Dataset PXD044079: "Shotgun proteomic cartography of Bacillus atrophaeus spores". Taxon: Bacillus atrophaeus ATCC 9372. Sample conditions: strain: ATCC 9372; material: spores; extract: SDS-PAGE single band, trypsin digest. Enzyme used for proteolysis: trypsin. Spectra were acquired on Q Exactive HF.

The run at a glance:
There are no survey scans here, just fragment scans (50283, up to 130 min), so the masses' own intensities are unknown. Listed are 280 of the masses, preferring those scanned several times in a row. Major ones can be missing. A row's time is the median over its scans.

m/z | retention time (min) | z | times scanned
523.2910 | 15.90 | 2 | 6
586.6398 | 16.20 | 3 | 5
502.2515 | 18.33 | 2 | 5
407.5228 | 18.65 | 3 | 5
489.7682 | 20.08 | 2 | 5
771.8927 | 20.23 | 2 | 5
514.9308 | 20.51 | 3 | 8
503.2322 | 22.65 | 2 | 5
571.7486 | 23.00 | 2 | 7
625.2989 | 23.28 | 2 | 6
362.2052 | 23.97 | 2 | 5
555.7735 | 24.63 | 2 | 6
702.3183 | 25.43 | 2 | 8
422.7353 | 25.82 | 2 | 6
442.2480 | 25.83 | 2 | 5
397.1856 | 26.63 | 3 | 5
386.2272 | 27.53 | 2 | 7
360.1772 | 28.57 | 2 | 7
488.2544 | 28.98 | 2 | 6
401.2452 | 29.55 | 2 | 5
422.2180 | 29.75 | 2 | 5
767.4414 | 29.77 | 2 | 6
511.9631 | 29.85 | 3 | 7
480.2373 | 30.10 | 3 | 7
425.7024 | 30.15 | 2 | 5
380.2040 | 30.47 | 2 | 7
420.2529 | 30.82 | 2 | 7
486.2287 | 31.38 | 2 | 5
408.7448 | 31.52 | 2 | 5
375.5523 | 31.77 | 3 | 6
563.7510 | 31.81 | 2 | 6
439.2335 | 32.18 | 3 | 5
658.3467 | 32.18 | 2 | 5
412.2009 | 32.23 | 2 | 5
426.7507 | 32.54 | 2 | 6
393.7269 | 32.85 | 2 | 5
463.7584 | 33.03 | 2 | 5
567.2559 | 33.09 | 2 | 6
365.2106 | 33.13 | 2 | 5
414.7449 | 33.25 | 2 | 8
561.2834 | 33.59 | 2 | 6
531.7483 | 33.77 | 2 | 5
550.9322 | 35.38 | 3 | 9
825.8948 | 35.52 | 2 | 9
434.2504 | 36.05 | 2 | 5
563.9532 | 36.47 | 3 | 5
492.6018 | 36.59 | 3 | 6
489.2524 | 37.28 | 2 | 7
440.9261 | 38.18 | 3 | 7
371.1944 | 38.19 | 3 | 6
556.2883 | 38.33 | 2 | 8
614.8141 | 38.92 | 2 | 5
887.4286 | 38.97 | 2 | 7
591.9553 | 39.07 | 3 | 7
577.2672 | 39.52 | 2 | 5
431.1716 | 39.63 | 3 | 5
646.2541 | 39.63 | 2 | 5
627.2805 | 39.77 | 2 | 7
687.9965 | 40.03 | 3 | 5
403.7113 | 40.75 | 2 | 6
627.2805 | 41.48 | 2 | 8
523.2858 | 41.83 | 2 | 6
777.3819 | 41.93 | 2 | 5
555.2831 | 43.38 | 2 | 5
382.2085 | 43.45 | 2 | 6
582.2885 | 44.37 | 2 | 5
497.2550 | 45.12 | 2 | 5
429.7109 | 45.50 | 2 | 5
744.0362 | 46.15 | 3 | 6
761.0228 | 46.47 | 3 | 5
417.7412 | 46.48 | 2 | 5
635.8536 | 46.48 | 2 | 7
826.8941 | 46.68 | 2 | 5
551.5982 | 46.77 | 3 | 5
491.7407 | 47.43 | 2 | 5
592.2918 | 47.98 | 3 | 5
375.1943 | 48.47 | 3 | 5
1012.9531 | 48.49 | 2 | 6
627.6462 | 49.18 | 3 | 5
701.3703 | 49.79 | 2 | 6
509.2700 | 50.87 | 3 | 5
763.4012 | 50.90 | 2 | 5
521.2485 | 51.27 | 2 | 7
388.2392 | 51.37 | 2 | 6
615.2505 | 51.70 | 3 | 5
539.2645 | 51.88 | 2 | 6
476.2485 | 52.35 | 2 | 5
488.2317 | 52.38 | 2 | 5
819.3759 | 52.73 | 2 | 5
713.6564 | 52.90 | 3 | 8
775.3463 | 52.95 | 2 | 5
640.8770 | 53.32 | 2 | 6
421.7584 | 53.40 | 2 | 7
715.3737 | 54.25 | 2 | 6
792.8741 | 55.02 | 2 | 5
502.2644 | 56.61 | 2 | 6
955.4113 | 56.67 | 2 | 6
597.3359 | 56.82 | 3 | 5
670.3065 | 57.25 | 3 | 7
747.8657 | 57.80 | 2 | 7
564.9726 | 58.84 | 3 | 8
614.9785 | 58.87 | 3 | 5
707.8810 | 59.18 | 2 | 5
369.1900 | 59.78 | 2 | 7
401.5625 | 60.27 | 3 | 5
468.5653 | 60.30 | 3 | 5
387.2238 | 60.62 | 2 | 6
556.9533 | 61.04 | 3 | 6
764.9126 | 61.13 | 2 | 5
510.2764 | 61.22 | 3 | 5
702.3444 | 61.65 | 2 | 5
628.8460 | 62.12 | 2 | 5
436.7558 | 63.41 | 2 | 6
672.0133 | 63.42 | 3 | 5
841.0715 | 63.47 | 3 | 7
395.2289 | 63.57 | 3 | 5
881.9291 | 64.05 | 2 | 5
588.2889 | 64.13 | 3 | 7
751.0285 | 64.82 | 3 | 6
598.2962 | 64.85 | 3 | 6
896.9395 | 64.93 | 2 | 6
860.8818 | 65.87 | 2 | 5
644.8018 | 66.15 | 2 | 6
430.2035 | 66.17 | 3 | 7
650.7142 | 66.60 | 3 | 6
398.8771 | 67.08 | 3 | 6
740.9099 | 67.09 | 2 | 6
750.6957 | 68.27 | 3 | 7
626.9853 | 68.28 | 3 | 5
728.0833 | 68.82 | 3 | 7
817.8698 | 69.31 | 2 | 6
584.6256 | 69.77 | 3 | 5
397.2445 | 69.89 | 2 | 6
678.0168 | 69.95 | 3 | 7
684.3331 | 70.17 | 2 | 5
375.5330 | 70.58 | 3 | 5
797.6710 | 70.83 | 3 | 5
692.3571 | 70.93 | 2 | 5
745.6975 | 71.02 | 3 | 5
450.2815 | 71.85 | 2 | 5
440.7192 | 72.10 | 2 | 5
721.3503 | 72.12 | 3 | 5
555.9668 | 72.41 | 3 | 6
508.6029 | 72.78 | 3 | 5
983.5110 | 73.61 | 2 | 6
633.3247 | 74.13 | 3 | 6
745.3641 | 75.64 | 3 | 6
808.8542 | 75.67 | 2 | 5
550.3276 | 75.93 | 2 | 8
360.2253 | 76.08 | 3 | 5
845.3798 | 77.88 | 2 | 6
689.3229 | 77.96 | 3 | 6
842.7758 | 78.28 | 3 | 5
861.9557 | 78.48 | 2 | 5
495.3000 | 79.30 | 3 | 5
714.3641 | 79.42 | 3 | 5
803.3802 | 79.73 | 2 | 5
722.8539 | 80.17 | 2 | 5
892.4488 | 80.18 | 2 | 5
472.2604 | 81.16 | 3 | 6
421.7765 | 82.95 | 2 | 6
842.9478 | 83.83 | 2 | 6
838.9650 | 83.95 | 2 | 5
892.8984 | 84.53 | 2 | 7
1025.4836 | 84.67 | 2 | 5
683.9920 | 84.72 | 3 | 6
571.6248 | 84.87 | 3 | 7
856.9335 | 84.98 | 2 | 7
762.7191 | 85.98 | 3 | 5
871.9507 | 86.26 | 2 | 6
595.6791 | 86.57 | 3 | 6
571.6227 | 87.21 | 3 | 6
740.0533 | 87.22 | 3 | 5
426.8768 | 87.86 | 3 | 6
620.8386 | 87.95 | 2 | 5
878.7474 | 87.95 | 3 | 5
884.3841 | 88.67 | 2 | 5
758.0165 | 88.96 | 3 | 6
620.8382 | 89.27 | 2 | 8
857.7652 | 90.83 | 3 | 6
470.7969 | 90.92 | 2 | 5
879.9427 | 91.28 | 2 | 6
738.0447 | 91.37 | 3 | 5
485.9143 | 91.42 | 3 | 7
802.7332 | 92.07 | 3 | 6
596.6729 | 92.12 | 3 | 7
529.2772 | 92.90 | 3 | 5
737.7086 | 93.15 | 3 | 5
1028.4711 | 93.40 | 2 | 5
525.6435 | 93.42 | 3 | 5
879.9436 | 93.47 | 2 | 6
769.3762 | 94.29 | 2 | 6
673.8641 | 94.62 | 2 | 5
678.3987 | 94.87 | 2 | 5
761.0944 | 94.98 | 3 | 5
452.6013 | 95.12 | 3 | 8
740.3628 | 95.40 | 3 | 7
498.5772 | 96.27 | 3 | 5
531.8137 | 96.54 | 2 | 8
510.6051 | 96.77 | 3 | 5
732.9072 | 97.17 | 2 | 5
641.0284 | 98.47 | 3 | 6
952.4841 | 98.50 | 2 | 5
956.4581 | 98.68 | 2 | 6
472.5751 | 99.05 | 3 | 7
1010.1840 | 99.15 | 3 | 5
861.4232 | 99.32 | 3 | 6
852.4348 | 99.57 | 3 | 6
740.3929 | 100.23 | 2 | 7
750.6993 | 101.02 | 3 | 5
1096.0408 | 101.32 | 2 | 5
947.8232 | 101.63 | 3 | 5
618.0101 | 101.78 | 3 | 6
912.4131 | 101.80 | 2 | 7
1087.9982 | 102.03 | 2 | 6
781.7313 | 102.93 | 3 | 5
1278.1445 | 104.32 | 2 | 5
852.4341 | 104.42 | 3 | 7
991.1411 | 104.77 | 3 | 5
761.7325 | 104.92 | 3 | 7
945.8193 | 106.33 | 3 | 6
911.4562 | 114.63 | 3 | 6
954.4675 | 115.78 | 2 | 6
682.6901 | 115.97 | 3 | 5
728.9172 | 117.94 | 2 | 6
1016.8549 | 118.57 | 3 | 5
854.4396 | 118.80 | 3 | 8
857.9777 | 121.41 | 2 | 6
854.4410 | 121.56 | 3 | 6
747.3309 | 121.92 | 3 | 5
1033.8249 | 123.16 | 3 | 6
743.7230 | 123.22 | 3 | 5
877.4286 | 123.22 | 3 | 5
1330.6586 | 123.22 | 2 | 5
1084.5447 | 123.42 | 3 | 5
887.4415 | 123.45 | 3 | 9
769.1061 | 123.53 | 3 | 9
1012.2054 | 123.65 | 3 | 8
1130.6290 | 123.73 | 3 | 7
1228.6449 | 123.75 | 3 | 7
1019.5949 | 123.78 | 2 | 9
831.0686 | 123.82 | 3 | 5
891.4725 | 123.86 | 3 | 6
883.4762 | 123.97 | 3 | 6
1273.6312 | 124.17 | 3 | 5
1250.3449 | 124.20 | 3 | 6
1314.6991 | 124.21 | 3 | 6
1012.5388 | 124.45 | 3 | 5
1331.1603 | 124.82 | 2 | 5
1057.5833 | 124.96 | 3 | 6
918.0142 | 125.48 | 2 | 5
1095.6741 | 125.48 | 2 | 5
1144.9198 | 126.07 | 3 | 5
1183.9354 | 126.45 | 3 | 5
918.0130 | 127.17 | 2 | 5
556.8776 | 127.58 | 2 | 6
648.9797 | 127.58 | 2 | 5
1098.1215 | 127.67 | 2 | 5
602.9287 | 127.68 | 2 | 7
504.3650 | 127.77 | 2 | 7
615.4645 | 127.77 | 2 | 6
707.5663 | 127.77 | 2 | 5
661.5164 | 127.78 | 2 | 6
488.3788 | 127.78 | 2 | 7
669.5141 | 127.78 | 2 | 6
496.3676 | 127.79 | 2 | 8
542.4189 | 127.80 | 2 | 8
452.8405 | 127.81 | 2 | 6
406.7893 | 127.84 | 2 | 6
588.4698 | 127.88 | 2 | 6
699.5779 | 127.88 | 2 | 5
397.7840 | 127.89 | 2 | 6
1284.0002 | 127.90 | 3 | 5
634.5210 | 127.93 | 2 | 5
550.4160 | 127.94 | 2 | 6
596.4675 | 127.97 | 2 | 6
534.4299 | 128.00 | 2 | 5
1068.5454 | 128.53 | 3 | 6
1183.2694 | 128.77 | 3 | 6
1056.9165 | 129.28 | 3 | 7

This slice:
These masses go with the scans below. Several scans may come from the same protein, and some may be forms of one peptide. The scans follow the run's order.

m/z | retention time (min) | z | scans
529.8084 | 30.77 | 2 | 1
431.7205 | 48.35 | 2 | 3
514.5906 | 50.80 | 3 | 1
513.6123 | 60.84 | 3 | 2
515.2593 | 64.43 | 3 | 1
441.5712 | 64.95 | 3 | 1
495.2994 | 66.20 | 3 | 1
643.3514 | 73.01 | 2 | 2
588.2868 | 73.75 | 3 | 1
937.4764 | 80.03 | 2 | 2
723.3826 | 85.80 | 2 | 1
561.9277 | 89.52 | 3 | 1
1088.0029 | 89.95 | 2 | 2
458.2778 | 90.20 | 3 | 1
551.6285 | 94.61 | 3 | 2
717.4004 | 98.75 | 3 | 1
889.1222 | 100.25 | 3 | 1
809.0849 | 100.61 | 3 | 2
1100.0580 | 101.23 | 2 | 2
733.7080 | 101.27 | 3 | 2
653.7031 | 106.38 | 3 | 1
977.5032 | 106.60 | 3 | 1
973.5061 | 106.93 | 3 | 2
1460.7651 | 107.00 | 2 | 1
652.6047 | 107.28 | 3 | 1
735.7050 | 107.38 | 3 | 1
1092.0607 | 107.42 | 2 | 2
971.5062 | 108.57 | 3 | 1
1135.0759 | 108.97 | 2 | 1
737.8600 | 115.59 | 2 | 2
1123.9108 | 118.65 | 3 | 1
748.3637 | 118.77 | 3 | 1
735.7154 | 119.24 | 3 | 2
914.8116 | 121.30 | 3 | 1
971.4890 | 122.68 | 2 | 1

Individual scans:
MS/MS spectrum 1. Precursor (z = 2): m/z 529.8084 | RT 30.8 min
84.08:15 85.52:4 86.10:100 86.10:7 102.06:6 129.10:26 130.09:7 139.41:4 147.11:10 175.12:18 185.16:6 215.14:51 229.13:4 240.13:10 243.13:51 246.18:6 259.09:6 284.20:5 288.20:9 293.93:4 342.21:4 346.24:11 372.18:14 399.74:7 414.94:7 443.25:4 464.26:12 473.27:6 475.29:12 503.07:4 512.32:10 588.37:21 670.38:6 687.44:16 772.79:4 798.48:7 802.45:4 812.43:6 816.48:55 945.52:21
Assignment: IEEVIEKAK
Conf.: 99%
Identified fragments: y1 +K (147.11); y3 +KA (346.24); y4 +E (475.29); y5 +I (588.37); y6 +V (687.44); y7 +E (816.48); y8 +E (945.52); y8²⁺ (473.27); b2 +IE (243.13); b3 +E (372.18); y1-H2O (129.10); y1-NH3 (130.09); y7-H2O²⁺ (399.74); y8-H2O²⁺ (464.26); a2 (215.14); internal EE (259.09); immonium K-NH3 (84.08); immonium L/I (86.10); immonium E (102.06)

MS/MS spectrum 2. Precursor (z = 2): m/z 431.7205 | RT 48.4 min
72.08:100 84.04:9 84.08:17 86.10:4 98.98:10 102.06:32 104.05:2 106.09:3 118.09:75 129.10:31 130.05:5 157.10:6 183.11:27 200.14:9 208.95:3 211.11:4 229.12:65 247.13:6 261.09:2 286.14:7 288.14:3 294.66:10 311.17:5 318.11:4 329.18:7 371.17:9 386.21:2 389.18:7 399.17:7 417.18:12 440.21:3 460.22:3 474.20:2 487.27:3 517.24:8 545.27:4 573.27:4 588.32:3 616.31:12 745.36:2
Assignment: AKEMGVEV
Conf.: 99%
Identified fragments: y1 +V (118.09); y2 +E (247.13); b2 +AK (200.14); b3 +E (329.18); b4 +M (460.22); b5 +G (517.24); b6 +V (616.31); b7 +E (745.36); y2-H2O (229.12); b2-NH3 (183.11); b3-H2O (311.17); a6 (588.32); internal GV-CO (129.10); internal GV (157.10); internal EM (261.09); internal GVE (286.14); internal MGV (288.14); internal EMG (318.11); internal KEM-H2O (371.17); internal KEM (389.18); internal EMGV (417.18); immonium V (72.08); immonium E-H2O (84.04); immonium K-NH3 (84.08); immonium E (102.06); immonium M (104.05)

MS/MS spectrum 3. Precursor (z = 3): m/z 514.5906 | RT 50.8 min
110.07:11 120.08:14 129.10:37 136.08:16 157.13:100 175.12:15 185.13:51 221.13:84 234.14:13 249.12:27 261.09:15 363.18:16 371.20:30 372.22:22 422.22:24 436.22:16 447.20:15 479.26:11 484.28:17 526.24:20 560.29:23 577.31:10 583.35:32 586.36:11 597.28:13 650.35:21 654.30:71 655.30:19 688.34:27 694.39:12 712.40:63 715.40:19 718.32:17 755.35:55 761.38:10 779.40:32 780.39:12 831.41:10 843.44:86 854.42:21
Assignment: KC(+57.02)GTIQVTGAYGMR
Conf.: 99%
Identified fragments: y1 +R (175.12); y3 +GM (363.18); y4 +Y (526.24); y5 +A (597.28); y6 +G (654.30); y7 +T (755.35); y8 +V (854.42); b4 (447.20); b5 +I (560.29); b6 +Q (688.34); b8-NH3²⁺ (436.22); immonium Y (136.08)
Likely also present: ALMEVLHSK [z=2] - b2 (185.13); y2 (234.14); y3 (371.20); y5 (583.35); y6 (712.40); y7 (843.44)

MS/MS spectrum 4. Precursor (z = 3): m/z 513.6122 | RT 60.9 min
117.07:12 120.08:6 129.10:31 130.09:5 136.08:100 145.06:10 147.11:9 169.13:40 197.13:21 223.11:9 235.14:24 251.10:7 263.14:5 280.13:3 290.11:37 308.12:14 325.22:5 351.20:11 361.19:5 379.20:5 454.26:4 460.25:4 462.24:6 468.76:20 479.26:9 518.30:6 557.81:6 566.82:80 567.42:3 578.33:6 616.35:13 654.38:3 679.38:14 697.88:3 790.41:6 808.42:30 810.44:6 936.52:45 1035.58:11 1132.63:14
Assignment: GSYVPVKETVQGFK
Conf.: 99%
Identified fragments: y1 +K (147.11); y3 +GF (351.20); y4 +Q (479.26); y5 +V (578.33); y6 +T (679.38); y7 +E (808.42); y8 +K (936.52); y8²⁺ (468.76); y9 +V (1035.58); y9²⁺ (518.30); y10 +P (1132.63); y10²⁺ (566.82); y11²⁺ +V (616.35); y12²⁺ +Y (697.88); b2 +GS (145.06); b3 +Y (308.12); y1-H2O (129.10); y1-NH3 (130.09); y4-NH3 (462.24); y7-H2O (790.41); y8-NH3²⁺ (460.25); y10-H2O²⁺ (557.81); b3-H2O (290.11); a2 (117.07); a3 (280.13); internal VP-CO (169.13); internal VP (197.13); internal SY-CO (223.11); internal YV-CO (235.14); internal SY (251.10); internal YV (263.14); internal PVK (325.22); internal PVKE (454.26); internal PVKETV (654.38); immonium F (120.08); immonium Y (136.08)

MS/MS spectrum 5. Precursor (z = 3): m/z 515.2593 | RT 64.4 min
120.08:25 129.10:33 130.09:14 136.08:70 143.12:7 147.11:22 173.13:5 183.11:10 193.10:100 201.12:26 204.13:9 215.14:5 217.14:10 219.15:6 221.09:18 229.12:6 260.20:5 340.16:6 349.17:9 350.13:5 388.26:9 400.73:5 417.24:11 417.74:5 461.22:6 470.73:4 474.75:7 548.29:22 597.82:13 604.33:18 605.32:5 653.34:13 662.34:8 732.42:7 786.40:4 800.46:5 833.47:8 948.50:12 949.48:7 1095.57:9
Assignment: GYEVFDTKTDGAIK
Conf.: 99%
Identified fragments: y1 +K (147.11); y2 +I (260.20); y4 +GA (388.26); y6 +TD (604.33); y7 +K (732.42); y8 +T (833.47); y8²⁺ (417.24); y9 +D (948.50); y9²⁺ (474.75); y10 +F (1095.57); y10²⁺ (548.29); y11²⁺ +V (597.82); y12²⁺ +E (662.34); b2 +GY (221.09); b3 +E (350.13); y1-H2O (129.10); y1-NH3 (130.09); y12-H2O²⁺ (653.34); a2 (193.10); internal EV-CO (201.12); internal EV (229.12); immonium F (120.08); immonium Y (136.08)

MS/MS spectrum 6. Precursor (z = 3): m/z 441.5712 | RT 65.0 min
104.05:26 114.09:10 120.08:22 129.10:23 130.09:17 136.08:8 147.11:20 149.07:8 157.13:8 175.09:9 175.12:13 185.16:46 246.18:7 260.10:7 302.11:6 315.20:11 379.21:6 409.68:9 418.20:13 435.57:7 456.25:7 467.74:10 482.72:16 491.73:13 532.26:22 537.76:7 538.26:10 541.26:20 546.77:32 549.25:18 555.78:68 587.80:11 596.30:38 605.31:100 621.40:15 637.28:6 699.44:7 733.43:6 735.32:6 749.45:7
Assignment: LVGRIEEVIEK plus a calcium ion in place of two protons (+37.947 Da), site not determined
Conf.: 90%
Identified fragments: y1 +K (147.11); y9²⁺ (555.78); y10²⁺ +V (605.31); b7²⁺ (418.20); b8²⁺ +V (467.74); y1-H2O (129.10); y1-NH3 (130.09); y5-H2O (637.28); y9-H2O²⁺ (546.77); y10-H2O²⁺ (596.30); a2 (185.16); prec-H2O³⁺ (435.57); internal GRIE (456.25)

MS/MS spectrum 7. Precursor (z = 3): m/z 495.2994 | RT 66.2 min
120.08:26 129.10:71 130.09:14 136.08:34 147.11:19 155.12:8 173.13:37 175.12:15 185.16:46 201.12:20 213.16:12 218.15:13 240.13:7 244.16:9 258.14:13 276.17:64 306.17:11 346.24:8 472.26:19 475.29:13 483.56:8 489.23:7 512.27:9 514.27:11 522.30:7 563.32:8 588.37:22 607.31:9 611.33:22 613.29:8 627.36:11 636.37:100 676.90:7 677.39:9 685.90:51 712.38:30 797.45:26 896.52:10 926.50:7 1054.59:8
Relative to scan 1, the neutral mass is about 425.27 Da heavier. The peaks in common include scan 1's y1, y3, y4 and y5. Shifted by that mass, divided by the ion's charge: that scan's b3 to 797.45 (b7 here), y8²⁺ to 685.90 (y12²⁺ here).
Assignment: LVGRIEEVIEKAK
Conf.: 99%
Identified fragments: y1 +K (147.11); y2 +A (218.15); y3 +K (346.24); y4 +E (475.29); y5 +I (588.37); y11²⁺ (636.37); y12²⁺ +V (685.90); b2 +LV (213.16); b7 (797.45); b8 +V (896.52); y1-H2O (129.10); y1-NH3 (130.09); y2-NH3 (201.12); y11-H2O²⁺ (627.36); y12-H2O²⁺ (676.90); y12-NH3²⁺ (677.39); a2 (185.16); internal EK-H2O (240.13); internal EK (258.14)

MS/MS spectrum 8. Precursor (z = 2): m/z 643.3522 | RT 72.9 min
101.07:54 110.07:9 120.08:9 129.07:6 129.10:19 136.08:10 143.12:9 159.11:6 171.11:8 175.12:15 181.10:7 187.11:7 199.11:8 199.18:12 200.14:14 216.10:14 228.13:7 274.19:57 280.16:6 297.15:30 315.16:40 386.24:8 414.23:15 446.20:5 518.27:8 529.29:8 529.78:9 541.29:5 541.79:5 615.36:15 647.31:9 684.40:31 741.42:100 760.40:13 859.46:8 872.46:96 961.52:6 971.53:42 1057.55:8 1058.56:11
Assignment: VSQVMGPVVDVR
Conf.: 99%
Identified fragments: y1 +R (175.12); y2 +V (274.19); y6 (684.40); y7 +G (741.42); y8 +M (872.46); y9 +V (971.53); b2 +VS (187.11); b3 +Q (315.16); b4 +V (414.23); y10-H2O²⁺ (541.29); b3-H2O (297.15); a2 (159.11); a4 (386.24); internal QV-CO (200.14); internal SQ (216.10); internal QV (228.13); internal SQVM (446.20); immonium Q (101.07); y10-H2O²⁺ M+1 (541.79)

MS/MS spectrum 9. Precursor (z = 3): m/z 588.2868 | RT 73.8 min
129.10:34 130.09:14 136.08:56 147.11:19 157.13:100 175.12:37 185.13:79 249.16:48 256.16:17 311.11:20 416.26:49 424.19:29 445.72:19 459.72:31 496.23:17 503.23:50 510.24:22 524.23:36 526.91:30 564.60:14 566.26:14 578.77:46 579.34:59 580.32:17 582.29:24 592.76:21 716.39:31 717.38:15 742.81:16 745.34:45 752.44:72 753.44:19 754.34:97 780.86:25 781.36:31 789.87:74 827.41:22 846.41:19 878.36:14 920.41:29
Assignment: ALAPEIVGEEHYAVAR with a calcium ion in place of two protons (+37.947 Da) (unlocalised)
Conf.: 40%
Identified fragments: y1 +R (175.12); y4 +AVA (416.26); y6 +HY (716.39); y13²⁺ (754.34); y13³⁺ (503.23); y14²⁺ +A (789.87); y14³⁺ (526.91); y15²⁺ +L (846.41); b2 +AL (185.13); b3 +A (256.16); b11²⁺ (592.76); y7-H2O (827.41); y13-H2O²⁺ (745.34); y14-H2O²⁺ (780.86); y14-NH3²⁺ (781.36); a2 (157.13); prec-H2O³⁺ (582.29); immonium Y (136.08)

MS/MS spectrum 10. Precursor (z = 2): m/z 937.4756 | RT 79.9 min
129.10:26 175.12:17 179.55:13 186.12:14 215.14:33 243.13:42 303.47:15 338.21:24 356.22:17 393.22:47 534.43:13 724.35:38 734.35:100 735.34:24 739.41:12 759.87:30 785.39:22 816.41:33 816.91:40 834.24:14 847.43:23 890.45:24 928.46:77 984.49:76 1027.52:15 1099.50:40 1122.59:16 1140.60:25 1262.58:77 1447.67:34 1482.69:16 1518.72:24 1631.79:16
Assignment: EILAGKYDHLPEDAFR
Conf.: 99%
Identified fragments: y1 +R (175.12); y3 +AF (393.22); y6 +PED (734.35); y7 +L (847.43); y8 +H (984.49); y9 +D (1099.50); y10 +Y (1262.58); y12 +GK (1447.67); y12²⁺ (724.35); y13 +A (1518.72); y13²⁺ (759.87); y14 +L (1631.79); y14²⁺ (816.41); b2 +EI (243.13); b3 +L (356.22); b8 (890.45); b9 +H (1027.52); b10 +L (1140.60); b3-H2O (338.21); b10-H2O (1122.59); a2 (215.14); prec-H2O²⁺ (928.46); internal GK (186.12); y14²⁺ M+1 (816.91)

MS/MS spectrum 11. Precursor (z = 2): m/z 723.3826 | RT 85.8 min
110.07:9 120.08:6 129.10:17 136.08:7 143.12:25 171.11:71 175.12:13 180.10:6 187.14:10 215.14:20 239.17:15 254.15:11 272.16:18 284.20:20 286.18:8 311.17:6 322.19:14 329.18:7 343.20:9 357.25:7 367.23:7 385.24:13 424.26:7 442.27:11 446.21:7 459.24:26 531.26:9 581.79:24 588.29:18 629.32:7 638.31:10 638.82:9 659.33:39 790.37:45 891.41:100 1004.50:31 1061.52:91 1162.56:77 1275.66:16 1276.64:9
Assignment: VALTGLTMAEHFR
Conf.: 99%
Identified fragments: y1 +R (175.12); y2 +F (322.19); y3 +H (459.24); y4 +E (588.29); y5 +A (659.33); y6 +M (790.37); y7 +T (891.41); y7²⁺ (446.21); y8 +L (1004.50); y9 +G (1061.52); y9²⁺ (531.26); y10 +T (1162.56); y10²⁺ (581.79); y11 +L (1275.66); b2 +VA (171.11); b3 +L (284.20); b4 +T (385.24); b5 +G (442.27); y11-H2O²⁺ (629.32); b4-H2O (367.23); b5-H2O (424.26); a2 (143.12); a4 (357.25); internal LT-CO (187.14); internal LT (215.14); internal LTG-H2O (254.15); internal LTG (272.16); internal ALT (286.18); internal ALTG (343.20); immonium H (110.07); immonium F (120.08)

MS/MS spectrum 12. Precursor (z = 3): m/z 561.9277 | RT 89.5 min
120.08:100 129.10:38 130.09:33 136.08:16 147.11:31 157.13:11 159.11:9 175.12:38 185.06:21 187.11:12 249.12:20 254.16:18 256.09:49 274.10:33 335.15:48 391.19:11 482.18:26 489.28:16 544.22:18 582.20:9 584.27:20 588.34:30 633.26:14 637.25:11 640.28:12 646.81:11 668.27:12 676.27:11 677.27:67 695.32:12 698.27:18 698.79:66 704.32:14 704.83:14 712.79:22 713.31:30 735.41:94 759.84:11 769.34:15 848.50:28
Assignment: FEDGHLPEIYNAIK with a calcium ion in place of two protons (+37.947 Da); the site is not settled
Conf.: 40%
Identified fragments: y1 +K (147.11); y12²⁺ (704.32); b8²⁺ (482.18); b11²⁺ +IYN (677.27); b12²⁺ +A (712.79); b13²⁺ +I (769.34); y1-H2O (129.10); y1-NH3 (130.09); y12-H2O²⁺ (695.32); y13-H2O²⁺ (759.84); b11-H2O²⁺ (668.27); a2 (249.12); internal IYN (391.19); immonium F (120.08); immonium Y (136.08); y12²⁺ M+1 (704.83)

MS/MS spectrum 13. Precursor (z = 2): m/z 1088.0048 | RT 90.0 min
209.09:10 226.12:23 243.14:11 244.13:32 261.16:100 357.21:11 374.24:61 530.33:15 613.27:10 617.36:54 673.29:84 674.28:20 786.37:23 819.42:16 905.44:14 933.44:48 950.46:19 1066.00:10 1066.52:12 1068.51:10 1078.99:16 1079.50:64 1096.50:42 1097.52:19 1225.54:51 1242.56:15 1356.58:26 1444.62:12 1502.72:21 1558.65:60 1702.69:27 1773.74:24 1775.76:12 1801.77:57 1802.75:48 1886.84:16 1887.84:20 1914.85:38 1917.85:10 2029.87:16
Assignment: TREGNDLFYEMSDSGVINK
Conf.: 99%
Identified fragments: y2 +NK (261.16); y3 +I (374.24); y5 +GV (530.33); y6 +S (617.36); y8 +SD (819.42); y9 +M (950.46); y10 +E (1079.50); y11 +Y (1242.56); y13 +LF (1502.72); y17 (1917.85); b6 (673.29); b7 +L (786.37); b8 +F (933.44); b9 +Y (1096.50); b10 +E (1225.54); b10²⁺ (613.27); b11 +M (1356.58); b13 +SD (1558.65); b15 +SG (1702.69); b16 +V (1801.77); b17 +I (1914.85); y2-H2O (243.14); y2-NH3 (244.13); y3-NH3 (357.21); a8 (905.44); a9 (1068.51); a17 (1886.84); prec-H2O²⁺ (1078.99); a17 M+1 (1887.84)

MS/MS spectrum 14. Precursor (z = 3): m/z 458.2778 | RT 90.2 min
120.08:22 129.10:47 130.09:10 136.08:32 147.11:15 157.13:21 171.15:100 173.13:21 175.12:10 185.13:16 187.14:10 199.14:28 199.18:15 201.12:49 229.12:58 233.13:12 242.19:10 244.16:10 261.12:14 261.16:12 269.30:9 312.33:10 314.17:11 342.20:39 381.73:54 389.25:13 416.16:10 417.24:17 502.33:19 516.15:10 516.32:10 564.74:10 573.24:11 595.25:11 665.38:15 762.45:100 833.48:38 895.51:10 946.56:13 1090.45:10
Assignment: VVDLLAPYIKGGK
Conf.: 99%
Identified fragments: y1 +K (147.11); y3 +GG (261.16); y4 +K (389.25); y5 +I (502.33); y7 +PY (762.45); y7²⁺ (381.73); y8 +A (833.48); y8²⁺ (417.24); y9 +L (946.56); b2 +VV (199.14); b3 +D (314.17); y1-H2O (129.10); y1-NH3 (130.09); a2 (171.15); internal LA-CO (157.13); internal LA (185.13); internal DL-CO (201.12); internal DL (229.12); internal PY-CO (233.13); internal IK (242.19); internal PY (261.12); internal DLL (342.20); immonium Y (136.08)

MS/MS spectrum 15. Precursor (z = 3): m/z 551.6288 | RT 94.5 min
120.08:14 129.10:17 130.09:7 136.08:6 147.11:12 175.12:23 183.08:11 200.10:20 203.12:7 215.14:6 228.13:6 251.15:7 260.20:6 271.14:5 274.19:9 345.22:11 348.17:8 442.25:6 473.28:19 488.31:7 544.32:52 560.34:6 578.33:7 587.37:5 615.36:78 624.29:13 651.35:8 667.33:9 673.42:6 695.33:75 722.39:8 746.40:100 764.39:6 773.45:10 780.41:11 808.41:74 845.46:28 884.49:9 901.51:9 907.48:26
Assignment: LHGGAMGALVMAAQAVR
Conf.: 99%
Identified fragments: y1 +R (175.12); y2 +V (274.19); y3 +A (345.22); y4 +Q (473.28); y5 +A (544.32); y6 +A (615.36); y7 +M (746.40); y8 +V (845.46); b2 +LH (251.15); b7 (624.29); b8 +A (695.33); b8²⁺ (348.17); b9 +L (808.41); b10 +V (907.48); a8 (667.33); a9 (780.41); internal AQ (200.10); internal AAQ (271.14)

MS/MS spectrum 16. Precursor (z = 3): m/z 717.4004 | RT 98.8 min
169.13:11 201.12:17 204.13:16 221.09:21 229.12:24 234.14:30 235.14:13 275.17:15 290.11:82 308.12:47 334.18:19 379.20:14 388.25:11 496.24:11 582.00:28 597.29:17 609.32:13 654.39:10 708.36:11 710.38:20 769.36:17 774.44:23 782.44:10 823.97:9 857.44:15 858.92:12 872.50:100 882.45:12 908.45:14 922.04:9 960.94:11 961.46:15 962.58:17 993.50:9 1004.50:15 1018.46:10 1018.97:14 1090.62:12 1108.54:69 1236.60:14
Relative to scan 4, the neutral mass is about 611.36 Da heavier. Recurring here: scan 4's b3. Moved by the same mass, divided by the ion's charge: that scan's y4 to 1090.62 (y10 here), y8²⁺ to 774.44 (y14²⁺ here), y9²⁺ to 823.97 (y15²⁺ here), y10²⁺ to 872.50 (y16²⁺ here), y11²⁺ to 922.04 (y17²⁺ here).
Assignment: GSYVPVKETVQGFKEILAGK
Conf.: 90%
Identified fragments: y2 +GK (204.13); y3 +A (275.17); y4 +L (388.25); y10 (1090.62); y14²⁺ (774.44); y15²⁺ +V (823.97); y16²⁺ +P (872.50); y17²⁺ +V (922.04); b3 +GSY (308.12); b3-H2O (290.11); internal TV (201.12)
Likely also present: IDTNTDNENKFFLTFDSK [z=3] - b2 (229.12); y2 (234.14); y4 (496.24); y5 (597.29); y7 (857.44); y8 (1004.50)

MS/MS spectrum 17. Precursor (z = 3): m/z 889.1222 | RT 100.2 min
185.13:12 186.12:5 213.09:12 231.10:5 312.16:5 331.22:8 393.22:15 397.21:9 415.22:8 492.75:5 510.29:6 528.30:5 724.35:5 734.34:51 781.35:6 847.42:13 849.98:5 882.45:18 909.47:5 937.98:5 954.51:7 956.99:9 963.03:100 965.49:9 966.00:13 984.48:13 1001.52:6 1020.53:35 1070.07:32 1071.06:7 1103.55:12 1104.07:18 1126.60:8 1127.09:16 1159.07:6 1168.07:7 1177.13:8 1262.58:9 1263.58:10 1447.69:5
Assignment: ETVQGFKEILAGKYDHLPEDAFR with an M+2 precursor
Conf.: 85%
Identified fragments: y3 +AFR (393.22); y6 +PED (734.34); y7 +L (847.42); y8 +H (984.48); y8²⁺ (492.75); y10 +YD (1262.58); y12 +GK (1447.69); y12²⁺ (724.35); y17²⁺ (1001.52); y19²⁺ +GF (1103.55); b2 +ET (231.10); b17²⁺ (965.49); y7-H2O²⁺ (415.22); y20-NH3²⁺ (1159.07); b2-H2O (213.09); b3-H2O (312.16); b17-NH3²⁺ (956.99); prec-H2O³⁺ (882.45); y10 M+1 (1263.58)

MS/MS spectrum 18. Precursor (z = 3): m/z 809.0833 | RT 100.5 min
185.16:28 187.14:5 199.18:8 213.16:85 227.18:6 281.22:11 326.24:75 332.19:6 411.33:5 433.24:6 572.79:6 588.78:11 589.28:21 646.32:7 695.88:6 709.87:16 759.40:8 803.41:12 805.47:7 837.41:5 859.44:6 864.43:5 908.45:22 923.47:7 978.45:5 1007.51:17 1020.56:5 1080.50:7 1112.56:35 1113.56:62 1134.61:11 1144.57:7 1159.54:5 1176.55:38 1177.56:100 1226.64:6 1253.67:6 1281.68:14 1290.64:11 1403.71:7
Assignment: RIQFFLSQNFHVAEQFTGQK
Conf.: 99%
Identified fragments: y3 +GQK (332.19); y4 +T (433.24); y7 +EQF (837.41); y8 +A (908.45); y9 +V (1007.51); y10 +H (1144.57); y10²⁺ (572.79); y11²⁺ +F (646.32); b6 (805.47); b8 +SQ (1020.56); b9 +N (1134.61); b10 +F (1281.68); b11²⁺ +H (709.87); b12²⁺ +V (759.40); b14²⁺ +AE (859.44); b15²⁺ +Q (923.47); a10 (1253.67); prec-NH3³⁺ (803.41)

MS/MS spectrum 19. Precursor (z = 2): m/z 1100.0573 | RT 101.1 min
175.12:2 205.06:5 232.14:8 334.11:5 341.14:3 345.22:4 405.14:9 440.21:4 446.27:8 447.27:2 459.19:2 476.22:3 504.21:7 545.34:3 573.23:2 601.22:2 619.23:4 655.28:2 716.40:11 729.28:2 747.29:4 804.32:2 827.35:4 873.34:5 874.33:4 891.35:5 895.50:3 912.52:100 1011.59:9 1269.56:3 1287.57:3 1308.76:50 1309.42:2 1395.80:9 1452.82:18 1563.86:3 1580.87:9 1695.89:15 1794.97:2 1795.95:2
Assignment: GM(+15.99)EAVDQGSPISVPVGNVTLGR
Conf.: 99%
Identified fragments: y1 +R (175.12); y2 +G (232.14); y3 +L (345.22); y4 +T (446.27); y5 +V (545.34); y7 +GN (716.40); y9 +PV (912.52); y10 +V (1011.59); y13 +PIS (1308.76); y14 +S (1395.80); y15 +G (1452.82); y16 +Q (1580.87); y17 +D (1695.89); y18 +V (1794.97); b2 +GM(+15.99) (205.06); b3 +E (334.11); b4 +A (405.14); b5 +V (504.21); b6 +D (619.23); b7 +Q (747.29); b8 +G (804.32); b9 +S (891.35); b13 (1287.57); y9-NH3 (895.50); y16-NH3 (1563.86); b4-CH4SO (341.14); b5-CH4SO (440.21); b6-H2O (601.22); b7-H2O (729.28); b9-CH4SO (827.35); b9-H2O (873.34); a5 (476.22)

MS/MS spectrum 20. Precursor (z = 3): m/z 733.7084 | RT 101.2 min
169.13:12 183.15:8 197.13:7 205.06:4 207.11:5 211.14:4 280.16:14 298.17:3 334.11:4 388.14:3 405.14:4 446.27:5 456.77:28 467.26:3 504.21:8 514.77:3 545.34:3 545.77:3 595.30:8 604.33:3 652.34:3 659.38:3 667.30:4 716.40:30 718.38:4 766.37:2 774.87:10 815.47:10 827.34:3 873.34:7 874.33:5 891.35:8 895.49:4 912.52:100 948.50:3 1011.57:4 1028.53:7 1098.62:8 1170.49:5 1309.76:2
The same neutral mass as scan 19, at another charge and at about the same time. The peaks in common include scan 19's b3, b4, b5, b9, y4, y5, y7 and y9.
Assignment: GM(+15.99)EAVDQGSPISVPVGNVTLGR
Conf.: 99%
Identified fragments: y4 (446.27); y5 +V (545.34); y6 +N (659.38); y7 +G (716.40); y8 +V (815.47); y9 +P (912.52); y9²⁺ (456.77); y11 +SV (1098.62); b2 +GM(+15.99) (205.06); b3 +E (334.11); b4 +A (405.14); b5 +V (504.21); b9 (891.35); y9-NH3 (895.49); b9-H2O (873.34); b9-NH3 (874.33); b12-H2O (1170.49); internal VP-CO (169.13); internal PI-CO (183.15); internal VP (197.13); internal PI (211.14); internal SPI-H2O (280.16); internal SPI (298.17); internal DQGS (388.14); internal PVGNV (467.26)

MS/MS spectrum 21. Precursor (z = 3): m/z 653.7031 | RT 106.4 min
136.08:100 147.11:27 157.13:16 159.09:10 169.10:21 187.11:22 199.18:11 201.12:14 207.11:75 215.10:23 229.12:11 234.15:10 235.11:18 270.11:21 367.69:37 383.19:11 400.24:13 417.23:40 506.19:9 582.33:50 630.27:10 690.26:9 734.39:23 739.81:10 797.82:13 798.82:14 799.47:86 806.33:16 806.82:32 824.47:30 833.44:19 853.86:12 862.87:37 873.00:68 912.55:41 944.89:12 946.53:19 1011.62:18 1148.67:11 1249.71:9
Assignment: VDPGDIITHVLPLDQAKK
Conf.: 90%
Identified fragments: y1 +K (147.11); y7 (799.47); y7²⁺ (400.24); y8 +L (912.55); y9 +V (1011.62); y10 +H (1148.67); y11 +T (1249.71); y15²⁺ (824.47); y16²⁺ +P (873.00); y16³⁺ (582.33); b2 +VD (215.10); b14-H2O²⁺ (734.39); a2 (187.11); internal DPG (270.11); internal PGDI (383.19)

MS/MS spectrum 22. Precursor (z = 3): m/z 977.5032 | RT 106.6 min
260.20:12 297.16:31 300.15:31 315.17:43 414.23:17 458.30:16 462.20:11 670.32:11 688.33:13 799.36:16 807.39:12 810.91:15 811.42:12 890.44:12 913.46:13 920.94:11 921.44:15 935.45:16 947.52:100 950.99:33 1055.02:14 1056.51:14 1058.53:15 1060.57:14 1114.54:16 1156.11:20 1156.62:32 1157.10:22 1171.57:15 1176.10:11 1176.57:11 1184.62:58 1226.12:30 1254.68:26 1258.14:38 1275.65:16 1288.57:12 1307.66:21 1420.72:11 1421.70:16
Assignment: VSQVM(+15.99)GPVVDVRFEDGHLPEIYNAIK with an M+2 precursor
Conf.: 90%
Identified fragments: y2 +IK (260.20); y8 (947.52); y11 +GHL (1254.68); y16²⁺ (950.99); y20²⁺ (1156.11); y21²⁺ +G (1184.62); y22²⁺ +M(+15.99) (1258.14); y23²⁺ +V (1307.66); b3 +VSQ (315.17); b4 +V (414.23); y21-NH3²⁺ (1176.10); b3-H2O (297.16); internal SQVM(+15.99) (462.20); internal PEIYNA (688.33); y20²⁺ M+1 (1156.62)

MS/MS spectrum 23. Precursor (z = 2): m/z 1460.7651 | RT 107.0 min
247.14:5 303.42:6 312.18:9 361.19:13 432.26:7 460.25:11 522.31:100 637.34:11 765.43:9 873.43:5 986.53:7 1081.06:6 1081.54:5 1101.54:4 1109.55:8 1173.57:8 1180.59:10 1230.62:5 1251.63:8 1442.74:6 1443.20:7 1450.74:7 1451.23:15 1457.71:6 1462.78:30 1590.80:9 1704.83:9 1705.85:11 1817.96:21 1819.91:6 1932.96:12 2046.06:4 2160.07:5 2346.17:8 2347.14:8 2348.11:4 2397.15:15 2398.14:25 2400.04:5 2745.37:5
Assignment: VFNVLGENIDLNEPLAANTEKDPIHR with an M+2 precursor
Conf.: 99%
Identified fragments: y2 +HR (312.18); y4 +PI (522.31); y5 +D (637.34); y6 +K (765.43); y9 +NTE (1109.55); y10 +A (1180.59); y11 +A (1251.63); y14 +EPL (1590.80); y15 +N (1704.83); y16 +L (1817.96); y17 +D (1932.96); y18 +I (2046.06); y19 +N (2160.07); y21 +GE (2346.17); y21²⁺ (1173.57); b2 +VF (247.14); b3 +N (361.19); b4 +V (460.25); b8 (873.43); b9 +I (986.53); b10 +D (1101.54); b13 +LNE (1457.71); b22 (2397.15); a4 (432.26); prec-H2O²⁺ (1450.74); prec-NH3²⁺ (1451.23)

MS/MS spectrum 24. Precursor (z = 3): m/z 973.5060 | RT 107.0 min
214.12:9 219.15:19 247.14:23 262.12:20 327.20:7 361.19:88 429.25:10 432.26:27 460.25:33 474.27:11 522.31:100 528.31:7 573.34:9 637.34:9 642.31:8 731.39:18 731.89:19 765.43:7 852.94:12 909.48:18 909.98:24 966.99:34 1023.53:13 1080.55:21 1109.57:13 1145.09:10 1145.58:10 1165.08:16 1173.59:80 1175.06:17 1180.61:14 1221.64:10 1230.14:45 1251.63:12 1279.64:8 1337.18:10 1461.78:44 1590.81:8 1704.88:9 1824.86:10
Assignment: VFNVLGENIDLNEPLAANTEKDPIHR
Conf.: 99%
Identified fragments: y4 (522.31); y5 +D (637.34); y6 +K (765.43); y9 +NTE (1109.57); y10 +A (1180.61); y11 +A (1251.63); y13 +PL (1461.78); y13²⁺ (731.39); y14 +E (1590.81); y15 +N (1704.88); y15²⁺ (852.94); y16²⁺ +L (909.48); y17²⁺ +D (966.99); y18²⁺ +I (1023.53); y19²⁺ +N (1080.55); y20²⁺ +E (1145.09); y21²⁺ +G (1173.59); y22²⁺ +L (1230.14); y23²⁺ +V (1279.64); b2 +VF (247.14); b3 +N (361.19); b4 +V (460.25); b5 +L (573.34); y21-NH3²⁺ (1165.08); a2 (219.15); a4 (432.26); internal NV (214.12); internal FN (262.12); internal NVL (327.20); internal FNVL (474.27); y13²⁺ M+1 (731.89); y16²⁺ M+1 (909.98)

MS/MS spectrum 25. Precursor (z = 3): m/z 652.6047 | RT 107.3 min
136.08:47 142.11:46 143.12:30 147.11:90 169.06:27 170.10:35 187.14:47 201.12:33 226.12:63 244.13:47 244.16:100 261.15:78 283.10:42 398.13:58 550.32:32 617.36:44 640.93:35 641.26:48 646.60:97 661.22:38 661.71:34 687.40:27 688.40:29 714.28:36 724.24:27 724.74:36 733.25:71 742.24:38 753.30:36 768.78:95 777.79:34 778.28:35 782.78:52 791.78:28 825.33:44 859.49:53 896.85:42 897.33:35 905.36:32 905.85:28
Assignment: EGNDLFYEMSDSGVINK plus a calcium ion in place of two protons (+37.947 Da), site not determined
Conf.: 40%
Identified fragments: y1 +K (147.11); y2 +N (261.15); y6 (617.36); y2-NH3 (244.13); y16-NH3²⁺ (905.36); b2-H2O (169.06); b3-H2O (283.10); b4-H2O (398.13); prec-H2O³⁺ (646.60); immonium Y (136.08)

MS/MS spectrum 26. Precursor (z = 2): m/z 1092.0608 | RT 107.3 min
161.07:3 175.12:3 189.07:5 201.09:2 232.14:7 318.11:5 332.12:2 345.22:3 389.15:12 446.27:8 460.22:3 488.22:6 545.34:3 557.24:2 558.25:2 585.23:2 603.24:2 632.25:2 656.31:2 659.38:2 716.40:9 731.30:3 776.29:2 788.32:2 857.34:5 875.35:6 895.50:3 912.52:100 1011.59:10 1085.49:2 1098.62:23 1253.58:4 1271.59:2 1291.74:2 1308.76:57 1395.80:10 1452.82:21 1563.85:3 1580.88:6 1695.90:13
Relative to scan 19, this peptide measures about 15.99 Da lighter. The peaks in common include that scan's y7, y9, y10, y13, y14, y15, y16 and y17. Shifted by that mass: that scan's b2 to 189.07, b3 to 318.11, b4 to 389.15, b5 to 488.22, b6 to 603.24.
Assignment: GMEAVDQGSPISVPVGNVTLGR
Conf.: 99%
Identified fragments: y1 +R (175.12); y2 +G (232.14); y3 +L (345.22); y4 +T (446.27); y5 +V (545.34); y6 +N (659.38); y7 +G (716.40); y9 +PV (912.52); y10 +V (1011.59); y11 +S (1098.62); y13 +PI (1308.76); y14 +S (1395.80); y15 +G (1452.82); y16 +Q (1580.88); y17 +D (1695.90); b2 +GM (189.07); b3 +E (318.11); b4 +A (389.15); b5 +V (488.22); b6 +D (603.24); b7 +Q (731.30); b8 +G (788.32); b9 +S (875.35); b11 +PI (1085.49); b13 +SV (1271.59); y9-NH3 (895.50); y13-NH3 (1291.74); y16-NH3 (1563.85); b6-H2O (585.23); b9-H2O (857.34); b13-H2O (1253.58); a2 (161.07); a5 (460.22); internal EA (201.09); internal MEA (332.12)

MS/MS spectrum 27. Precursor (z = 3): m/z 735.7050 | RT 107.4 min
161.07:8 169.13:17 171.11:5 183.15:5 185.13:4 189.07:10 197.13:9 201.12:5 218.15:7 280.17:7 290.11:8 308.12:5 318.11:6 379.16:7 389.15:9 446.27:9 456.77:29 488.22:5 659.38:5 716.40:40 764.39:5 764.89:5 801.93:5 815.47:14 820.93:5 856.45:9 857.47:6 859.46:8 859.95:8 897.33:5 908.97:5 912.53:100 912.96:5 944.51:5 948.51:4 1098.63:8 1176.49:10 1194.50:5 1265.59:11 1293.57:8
Relative to scan 26, the neutral mass is about 21.99 Da heavier. The peaks in common include that scan's b3, b4, b5, y4, y6, y7, y9 and y11. Shifted by that mass: scan 26's b9 to 897.33, b13 to 1293.57.
Assignment: GMEAVDQGSPISVPVGNVTLGR with a sodium ion in place of a proton (+21.982 Da); the site is not settled
Conf.: 90%
Identified fragments: y4 (446.27); y6 +NV (659.38); y7 +G (716.40); y8 +V (815.47); y9 +P (912.53); y9²⁺ (456.77); y11 +SV (1098.63); y18²⁺ (908.97); y19²⁺ +A (944.51); b2 +GM (189.07); b3 +E (318.11); b4 +A (389.15); b5 +V (488.22); b9 (897.33); b12 +PIS (1194.50); b13 +V (1293.57); b12-H2O (1176.49); a2 (161.07); a3 (290.11); a13 (1265.59); internal VP-CO (169.13); internal AV (171.11); internal VP (197.13); internal IS (201.12); internal AVD(+21.98) (308.12)

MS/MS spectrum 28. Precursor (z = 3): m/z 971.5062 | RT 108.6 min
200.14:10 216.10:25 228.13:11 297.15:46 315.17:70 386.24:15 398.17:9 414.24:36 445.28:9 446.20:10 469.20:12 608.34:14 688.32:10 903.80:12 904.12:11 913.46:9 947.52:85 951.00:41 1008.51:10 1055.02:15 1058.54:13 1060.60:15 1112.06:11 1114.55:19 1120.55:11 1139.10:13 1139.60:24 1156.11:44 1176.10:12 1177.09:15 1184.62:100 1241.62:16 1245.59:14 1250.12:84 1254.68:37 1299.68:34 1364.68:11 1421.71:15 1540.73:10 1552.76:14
Assignment: VSQVMGPVVDVRFEDGHLPEIYNAIK
Conf.: 90%
Identified fragments: y4 (445.28); y5 +Y (608.34); y8 +PEI (947.52); y9 +L (1060.60); y11 +GH (1254.68); y16²⁺ (951.00); y17²⁺ +D (1008.51); y20²⁺ +PVV (1156.11); y21²⁺ +G (1184.62); y22²⁺ +M (1250.12); y23²⁺ +V (1299.68); b3 +VSQ (315.17); b4 +V (414.24); y21-NH3²⁺ (1176.10); y22-NH3²⁺ (1241.62); b3-H2O (297.15); a4 (386.24); internal QV-CO (200.14); internal SQ (216.10); internal QV (228.13); internal SQVM (446.20); internal PEIYNA (688.32)

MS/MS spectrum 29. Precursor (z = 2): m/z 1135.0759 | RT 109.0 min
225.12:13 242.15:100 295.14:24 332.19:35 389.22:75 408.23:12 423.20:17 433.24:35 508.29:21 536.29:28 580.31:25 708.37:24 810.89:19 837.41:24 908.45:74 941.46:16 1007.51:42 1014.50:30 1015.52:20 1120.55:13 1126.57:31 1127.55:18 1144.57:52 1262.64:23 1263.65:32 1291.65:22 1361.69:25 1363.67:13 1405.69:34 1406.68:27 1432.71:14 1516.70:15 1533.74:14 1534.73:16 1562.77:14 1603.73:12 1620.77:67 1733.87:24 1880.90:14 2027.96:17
Compared with scan 18, this peptide measures about 156.09 Da lighter. Recurring here: scan 18's y3, y4, y7, y8, y9 and y10.
Assignment: IQFFLSQNFHVAEQFTGQK
Conf.: 99%
Identified fragments: y3 +GQK (332.19); y4 +T (433.24); y5 +F (580.31); y6 +Q (708.37); y7 +E (837.41); y8 +A (908.45); y9 +V (1007.51); y10 +H (1144.57); y11 +F (1291.65); y12 +N (1405.69); y13 +Q (1533.74); y14 +S (1620.77); y14²⁺ (810.89); y15 +L (1733.87); y16 +F (1880.90); y17²⁺ +F (1014.50); b2 +IQ (242.15); b3 +F (389.22); b4 +F (536.29); b10 (1262.64); b11 +V (1361.69); b12 +A (1432.71); y10-NH3 (1127.55); y13-NH3 (1516.70); y14-NH3 (1603.73); b2-NH3 (225.12); a4 (508.29); prec-NH3²⁺ (1126.57); internal FF (295.14); internal FFL (408.23); internal QFF (423.20); b10 M+1 (1263.65); y13 M+1 (1534.73)

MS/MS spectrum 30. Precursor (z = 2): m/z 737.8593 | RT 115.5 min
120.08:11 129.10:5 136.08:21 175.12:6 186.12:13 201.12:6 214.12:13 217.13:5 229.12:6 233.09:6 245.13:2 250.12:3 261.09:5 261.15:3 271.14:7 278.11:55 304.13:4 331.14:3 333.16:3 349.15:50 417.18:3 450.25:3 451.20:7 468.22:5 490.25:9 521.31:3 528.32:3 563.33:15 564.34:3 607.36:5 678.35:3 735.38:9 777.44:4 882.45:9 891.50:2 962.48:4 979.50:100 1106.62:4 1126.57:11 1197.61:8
Assignment: YNAFPFGDIFQR
Conf.: 99%
Identified fragments: y1 +R (175.12); y3 +FQ (450.25); y4 +I (563.33); y6 +GD (735.38); y7 +F (882.45); y8 +P (979.50); y8²⁺ (490.25); y9 +F (1126.57); y10 +A (1197.61); b2 +YN (278.11); b3 +A (349.15); y8-NH3 (962.48); b2-NH3 (261.09); b3-H2O (331.14); a2 (250.12); internal DI-CO (201.12); internal FP-CO (217.13); internal DI (229.12); internal FP (245.13); internal NAF (333.16); internal PFGD (417.18); immonium F (120.08); immonium Y (136.08)

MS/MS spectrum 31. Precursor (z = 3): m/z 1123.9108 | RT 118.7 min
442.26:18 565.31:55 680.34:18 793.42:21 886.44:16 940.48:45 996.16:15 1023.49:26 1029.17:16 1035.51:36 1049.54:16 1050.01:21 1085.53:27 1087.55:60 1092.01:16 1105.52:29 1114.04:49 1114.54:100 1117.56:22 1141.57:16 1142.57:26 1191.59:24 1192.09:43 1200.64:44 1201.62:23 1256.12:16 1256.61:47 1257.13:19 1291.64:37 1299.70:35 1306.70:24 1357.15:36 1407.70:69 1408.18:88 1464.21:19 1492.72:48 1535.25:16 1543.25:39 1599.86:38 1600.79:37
Assignment: VALTGLTMAEHFRDVQGQDVLFFIDNIYR with an M+1 precursor
Conf.: 99%
Identified fragments: y4 (565.31); y5 +D (680.34); y6 +I (793.42); y7 +F (940.48); y8 +F (1087.55); y9 +L (1200.64); y10 +V (1299.70); y17²⁺ (1049.54); y19²⁺ +HF (1191.59); y20²⁺ +E (1256.12); y21²⁺ +A (1291.64); y22²⁺ +M (1357.15); y23²⁺ +T (1407.70); y24²⁺ +L (1464.21); y25²⁺ +G (1492.72); y26²⁺ +T (1543.25); y26³⁺ (1029.17); b5 (442.26); b19²⁺ (1035.51); b21²⁺ +VL (1141.57); prec-H2O³⁺ (1117.56); y19²⁺ M+1 (1192.09)

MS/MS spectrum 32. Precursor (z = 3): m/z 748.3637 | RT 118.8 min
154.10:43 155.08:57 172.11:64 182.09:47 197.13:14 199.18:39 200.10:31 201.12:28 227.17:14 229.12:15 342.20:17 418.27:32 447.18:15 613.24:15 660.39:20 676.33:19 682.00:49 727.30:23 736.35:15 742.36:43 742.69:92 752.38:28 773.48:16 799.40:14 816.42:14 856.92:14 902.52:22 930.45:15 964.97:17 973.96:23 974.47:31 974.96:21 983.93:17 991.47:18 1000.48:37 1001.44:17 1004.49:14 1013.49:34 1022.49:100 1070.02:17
Assignment: QAPSFDQLSTEVEILETGIK plus a calcium ion in place of two protons (+37.947 Da), site not determined
Conf.: 90%
Identified fragments: y4 (418.27); y6 +LE (660.39); y7 +I (773.48); y8 +E (902.52); y14²⁺ (799.40); y15²⁺ +D (856.92); y16²⁺ +F (930.45); y17²⁺ +S (973.96); y18²⁺ +P (1022.49); y18³⁺ (682.00); b2 +QA (200.10); b9 (974.47); y4-NH3²⁺ (201.12); y17-H2O²⁺ (964.97); y18-H2O²⁺ (1013.49); b2-H2O (182.09); a2 (172.11); prec-H2O³⁺ (742.36); prec-NH3³⁺ (742.69); internal IL-CO (199.18); internal IL (227.17); internal VE (229.12); internal VEI (342.20); internal PSFD (447.18)

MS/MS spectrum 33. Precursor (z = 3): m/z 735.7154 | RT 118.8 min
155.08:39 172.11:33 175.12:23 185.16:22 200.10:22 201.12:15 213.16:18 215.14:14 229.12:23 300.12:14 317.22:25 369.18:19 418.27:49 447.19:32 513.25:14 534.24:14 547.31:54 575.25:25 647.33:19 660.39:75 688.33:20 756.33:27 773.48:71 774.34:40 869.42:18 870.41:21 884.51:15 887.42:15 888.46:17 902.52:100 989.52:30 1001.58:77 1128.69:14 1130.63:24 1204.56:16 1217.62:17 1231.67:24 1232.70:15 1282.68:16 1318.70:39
Against scan 32, this peptide measures about 37.94 Da lighter. Recurring here: that scan's b2, y4, y6, y7 and y8.
Assignment: QAPSFDQLSTEVEILETGIK
Conf.: 99%
Identified fragments: y3 +GIK (317.22); y4 +T (418.27); y5 +E (547.31); y6 +L (660.39); y7 +I (773.48); y8 +E (902.52); y9 +V (1001.58); y10 +E (1130.63); y11 +T (1231.67); y12 +S (1318.70); b2 +QA (200.10); b7 (774.34); b8 +L (887.42); b11 +STE (1204.56); y4-NH3²⁺ (201.12); y8-H2O (884.51); b5-H2O (513.25); b7-H2O (756.33); b8-H2O (869.42); b8-NH3 (870.41); a2 (172.11); internal EV (229.12); internal PSFD (447.19); internal PSFDQ (575.25); internal PSFDQL (688.33)

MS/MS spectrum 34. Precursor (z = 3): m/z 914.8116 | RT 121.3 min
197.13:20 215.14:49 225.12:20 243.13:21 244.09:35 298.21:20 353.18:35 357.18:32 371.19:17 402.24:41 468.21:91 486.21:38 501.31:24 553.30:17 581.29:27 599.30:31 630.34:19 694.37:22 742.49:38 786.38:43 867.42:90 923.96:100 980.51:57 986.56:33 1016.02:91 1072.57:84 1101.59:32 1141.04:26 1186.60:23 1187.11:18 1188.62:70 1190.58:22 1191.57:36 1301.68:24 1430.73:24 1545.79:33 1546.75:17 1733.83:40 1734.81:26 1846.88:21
Assignment: ELQDIIAILGMDELSDEDKLVVQR
Conf.: 99%
Identified fragments: y3 +VQR (402.24); y4 +V (501.31); y6 +KL (742.49); y8 +ED (986.56); y9 +D (1101.59); y10 +S (1188.62); y11 +L (1301.68); y12 +E (1430.73); y13 +D (1545.79); y15 +GM (1733.83); y15²⁺ (867.42); y16²⁺ +L (923.96); y17²⁺ +I (980.51); y18²⁺ +A (1016.02); y19²⁺ +I (1072.57); b2 +EL (243.13); b3 +Q (371.19); b4 +D (486.21); b5 +I (599.30); b2-H2O (225.12); b3-H2O (353.18); b4-H2O (468.21); b5-H2O (581.29); b6-H2O (694.37); a2 (215.14); internal QD (244.09); internal IIA (298.21); internal LQD (357.18)

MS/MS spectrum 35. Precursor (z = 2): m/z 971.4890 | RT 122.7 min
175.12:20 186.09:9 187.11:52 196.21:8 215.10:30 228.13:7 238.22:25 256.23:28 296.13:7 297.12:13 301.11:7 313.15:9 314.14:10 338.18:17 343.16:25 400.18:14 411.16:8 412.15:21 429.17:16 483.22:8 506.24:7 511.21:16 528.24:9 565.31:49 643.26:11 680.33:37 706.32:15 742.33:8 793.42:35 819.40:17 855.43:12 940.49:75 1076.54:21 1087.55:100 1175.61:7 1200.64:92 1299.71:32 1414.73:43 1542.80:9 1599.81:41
Assignment: DVQGQDVLFFIDNIYR
Conf.: 99%
Identified fragments: y1 +R (175.12); y2 +Y (338.18); y4 +NI (565.31); y5 +D (680.33); y6 +I (793.42); y7 +F (940.49); y8 +F (1087.55); y9 +L (1200.64); y10 +V (1299.71); y11 +D (1414.73); y12 +Q (1542.80); y13 +G (1599.81); b2 +DV (215.10); b3 +Q (343.16); b4 +G (400.18); b5 +Q (528.24); b6 +D (643.26); b7 +V (742.33); b5-NH3 (511.21); a2 (187.11); internal QG (186.09); internal VQ (228.13); internal GQD (301.11); internal QGQD (429.17)

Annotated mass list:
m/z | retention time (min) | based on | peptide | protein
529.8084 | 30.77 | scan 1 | IEEVIEKAK | atpD
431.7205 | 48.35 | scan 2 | AKEMGVEV | atpD
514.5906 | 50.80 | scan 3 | KC(+57.02)GTIQVTGAYGMR | Probable NAD alcohol dehydrogenase (A0ABN3Z5W8)
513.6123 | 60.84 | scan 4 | GSYVPVKETVQGFK | atpD
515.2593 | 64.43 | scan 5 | GYEVFDTKTDGAIK | Probable NAD alcohol dehydrogenase (A0ABN3Z5W8)
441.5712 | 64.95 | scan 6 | LVGRIEEVIEK with a calcium ion in place of two protons (+37.947 Da) (unlocalised) | atpD
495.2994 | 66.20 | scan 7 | LVGRIEEVIEKAK | atpD
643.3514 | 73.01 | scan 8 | VSQVMGPVVDVR | atpD
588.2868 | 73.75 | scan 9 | ALAPEIVGEEHYAVAR plus a calcium ion in place of two protons (+37.947 Da), site not determined (only a guess) | atpD, if the peptide is right
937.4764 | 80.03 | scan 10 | EILAGKYDHLPEDAFR | atpD
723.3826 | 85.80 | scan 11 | VALTGLTMAEHFR | atpD
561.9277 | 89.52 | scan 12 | FEDGHLPEIYNAIK with a calcium ion in place of two protons (+37.947 Da) (unlocalised) (only a guess) | atpD, if the peptide is right
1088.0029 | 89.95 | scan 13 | TREGNDLFYEMSDSGVINK | atpD
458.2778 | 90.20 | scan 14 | VVDLLAPYIKGGK | atpD
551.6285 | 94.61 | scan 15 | LHGGAMGALVMAAQAVR | Probable NAD alcohol dehydrogenase (A0ABN3Z5W8)
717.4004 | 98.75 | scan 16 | GSYVPVKETVQGFKEILAGK | atpD
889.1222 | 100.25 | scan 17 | ETVQGFKEILAGKYDHLPEDAFR with an M+2 precursor | atpD
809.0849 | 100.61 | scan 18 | RIQFFLSQNFHVAEQFTGQK | atpD
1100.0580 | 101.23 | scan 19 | GM(+15.99)EAVDQGSPISVPVGNVTLGR | atpD
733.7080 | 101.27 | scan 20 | GM(+15.99)EAVDQGSPISVPVGNVTLGR | atpD
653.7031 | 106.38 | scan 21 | VDPGDIITHVLPLDQAKK | Probable NAD alcohol dehydrogenase (A0ABN3Z5W8)
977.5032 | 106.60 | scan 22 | VSQVM(+15.99)GPVVDVRFEDGHLPEIYNAIK with an M+2 precursor | atpD
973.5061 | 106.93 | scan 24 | VFNVLGENIDLNEPLAANTEKDPIHR | atpD
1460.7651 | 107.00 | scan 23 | VFNVLGENIDLNEPLAANTEKDPIHR with an M+2 precursor | atpD
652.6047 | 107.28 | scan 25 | EGNDLFYEMSDSGVINK plus a calcium ion in place of two protons (+37.947 Da), site not determined (only a guess) | atpD, if the peptide is right
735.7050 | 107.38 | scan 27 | GMEAVDQGSPISVPVGNVTLGR with a sodium ion in place of a proton (+21.982 Da) (unlocalised) | atpD
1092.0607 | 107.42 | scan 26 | GMEAVDQGSPISVPVGNVTLGR | atpD
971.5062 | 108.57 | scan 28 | VSQVMGPVVDVRFEDGHLPEIYNAIK | atpD
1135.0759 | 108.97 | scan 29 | IQFFLSQNFHVAEQFTGQK | atpD
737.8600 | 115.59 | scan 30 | YNAFPFGDIFQR | Probable NAD alcohol dehydrogenase (A0ABN3Z5W8)
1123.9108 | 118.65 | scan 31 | VALTGLTMAEHFRDVQGQDVLFFIDNIYR with an M+1 precursor | atpD
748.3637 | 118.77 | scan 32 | QAPSFDQLSTEVEILETGIK with a calcium ion in place of two protons (+37.947 Da) (unlocalised) | atpD
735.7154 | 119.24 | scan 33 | QAPSFDQLSTEVEILETGIK | atpD
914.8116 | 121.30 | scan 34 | ELQDIIAILGMDELSDEDKLVVQR | atpD
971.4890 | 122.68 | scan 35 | DVQGQDVLFFIDNIYR | atpD

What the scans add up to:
- Scans 1, 2, 4, 6, 7, 8, 10, 11, 13, 14, 16, 17, 18, 19, 20, 22, 23, 24, 26, 27, 28, 29, 31, 32, 33, 34 and 35: 21 peptides of ATP synthase subunit beta (atpD, A0ABM5M1Y4). These scans cover residues 6-31, 73-153, 192-210, 228-256, 379-402 and 405-473 of its 473 residues. Scans 9, 12 and 25 may belong here too.
- Scans 3, 5, 15, 21 and 30: 5 peptides of Probable NAD alcohol dehydrogenase (BATR1942_01965, A0ABN3Z5W8). These scans cover residues 273-315 and 342-373 of its 378 residues.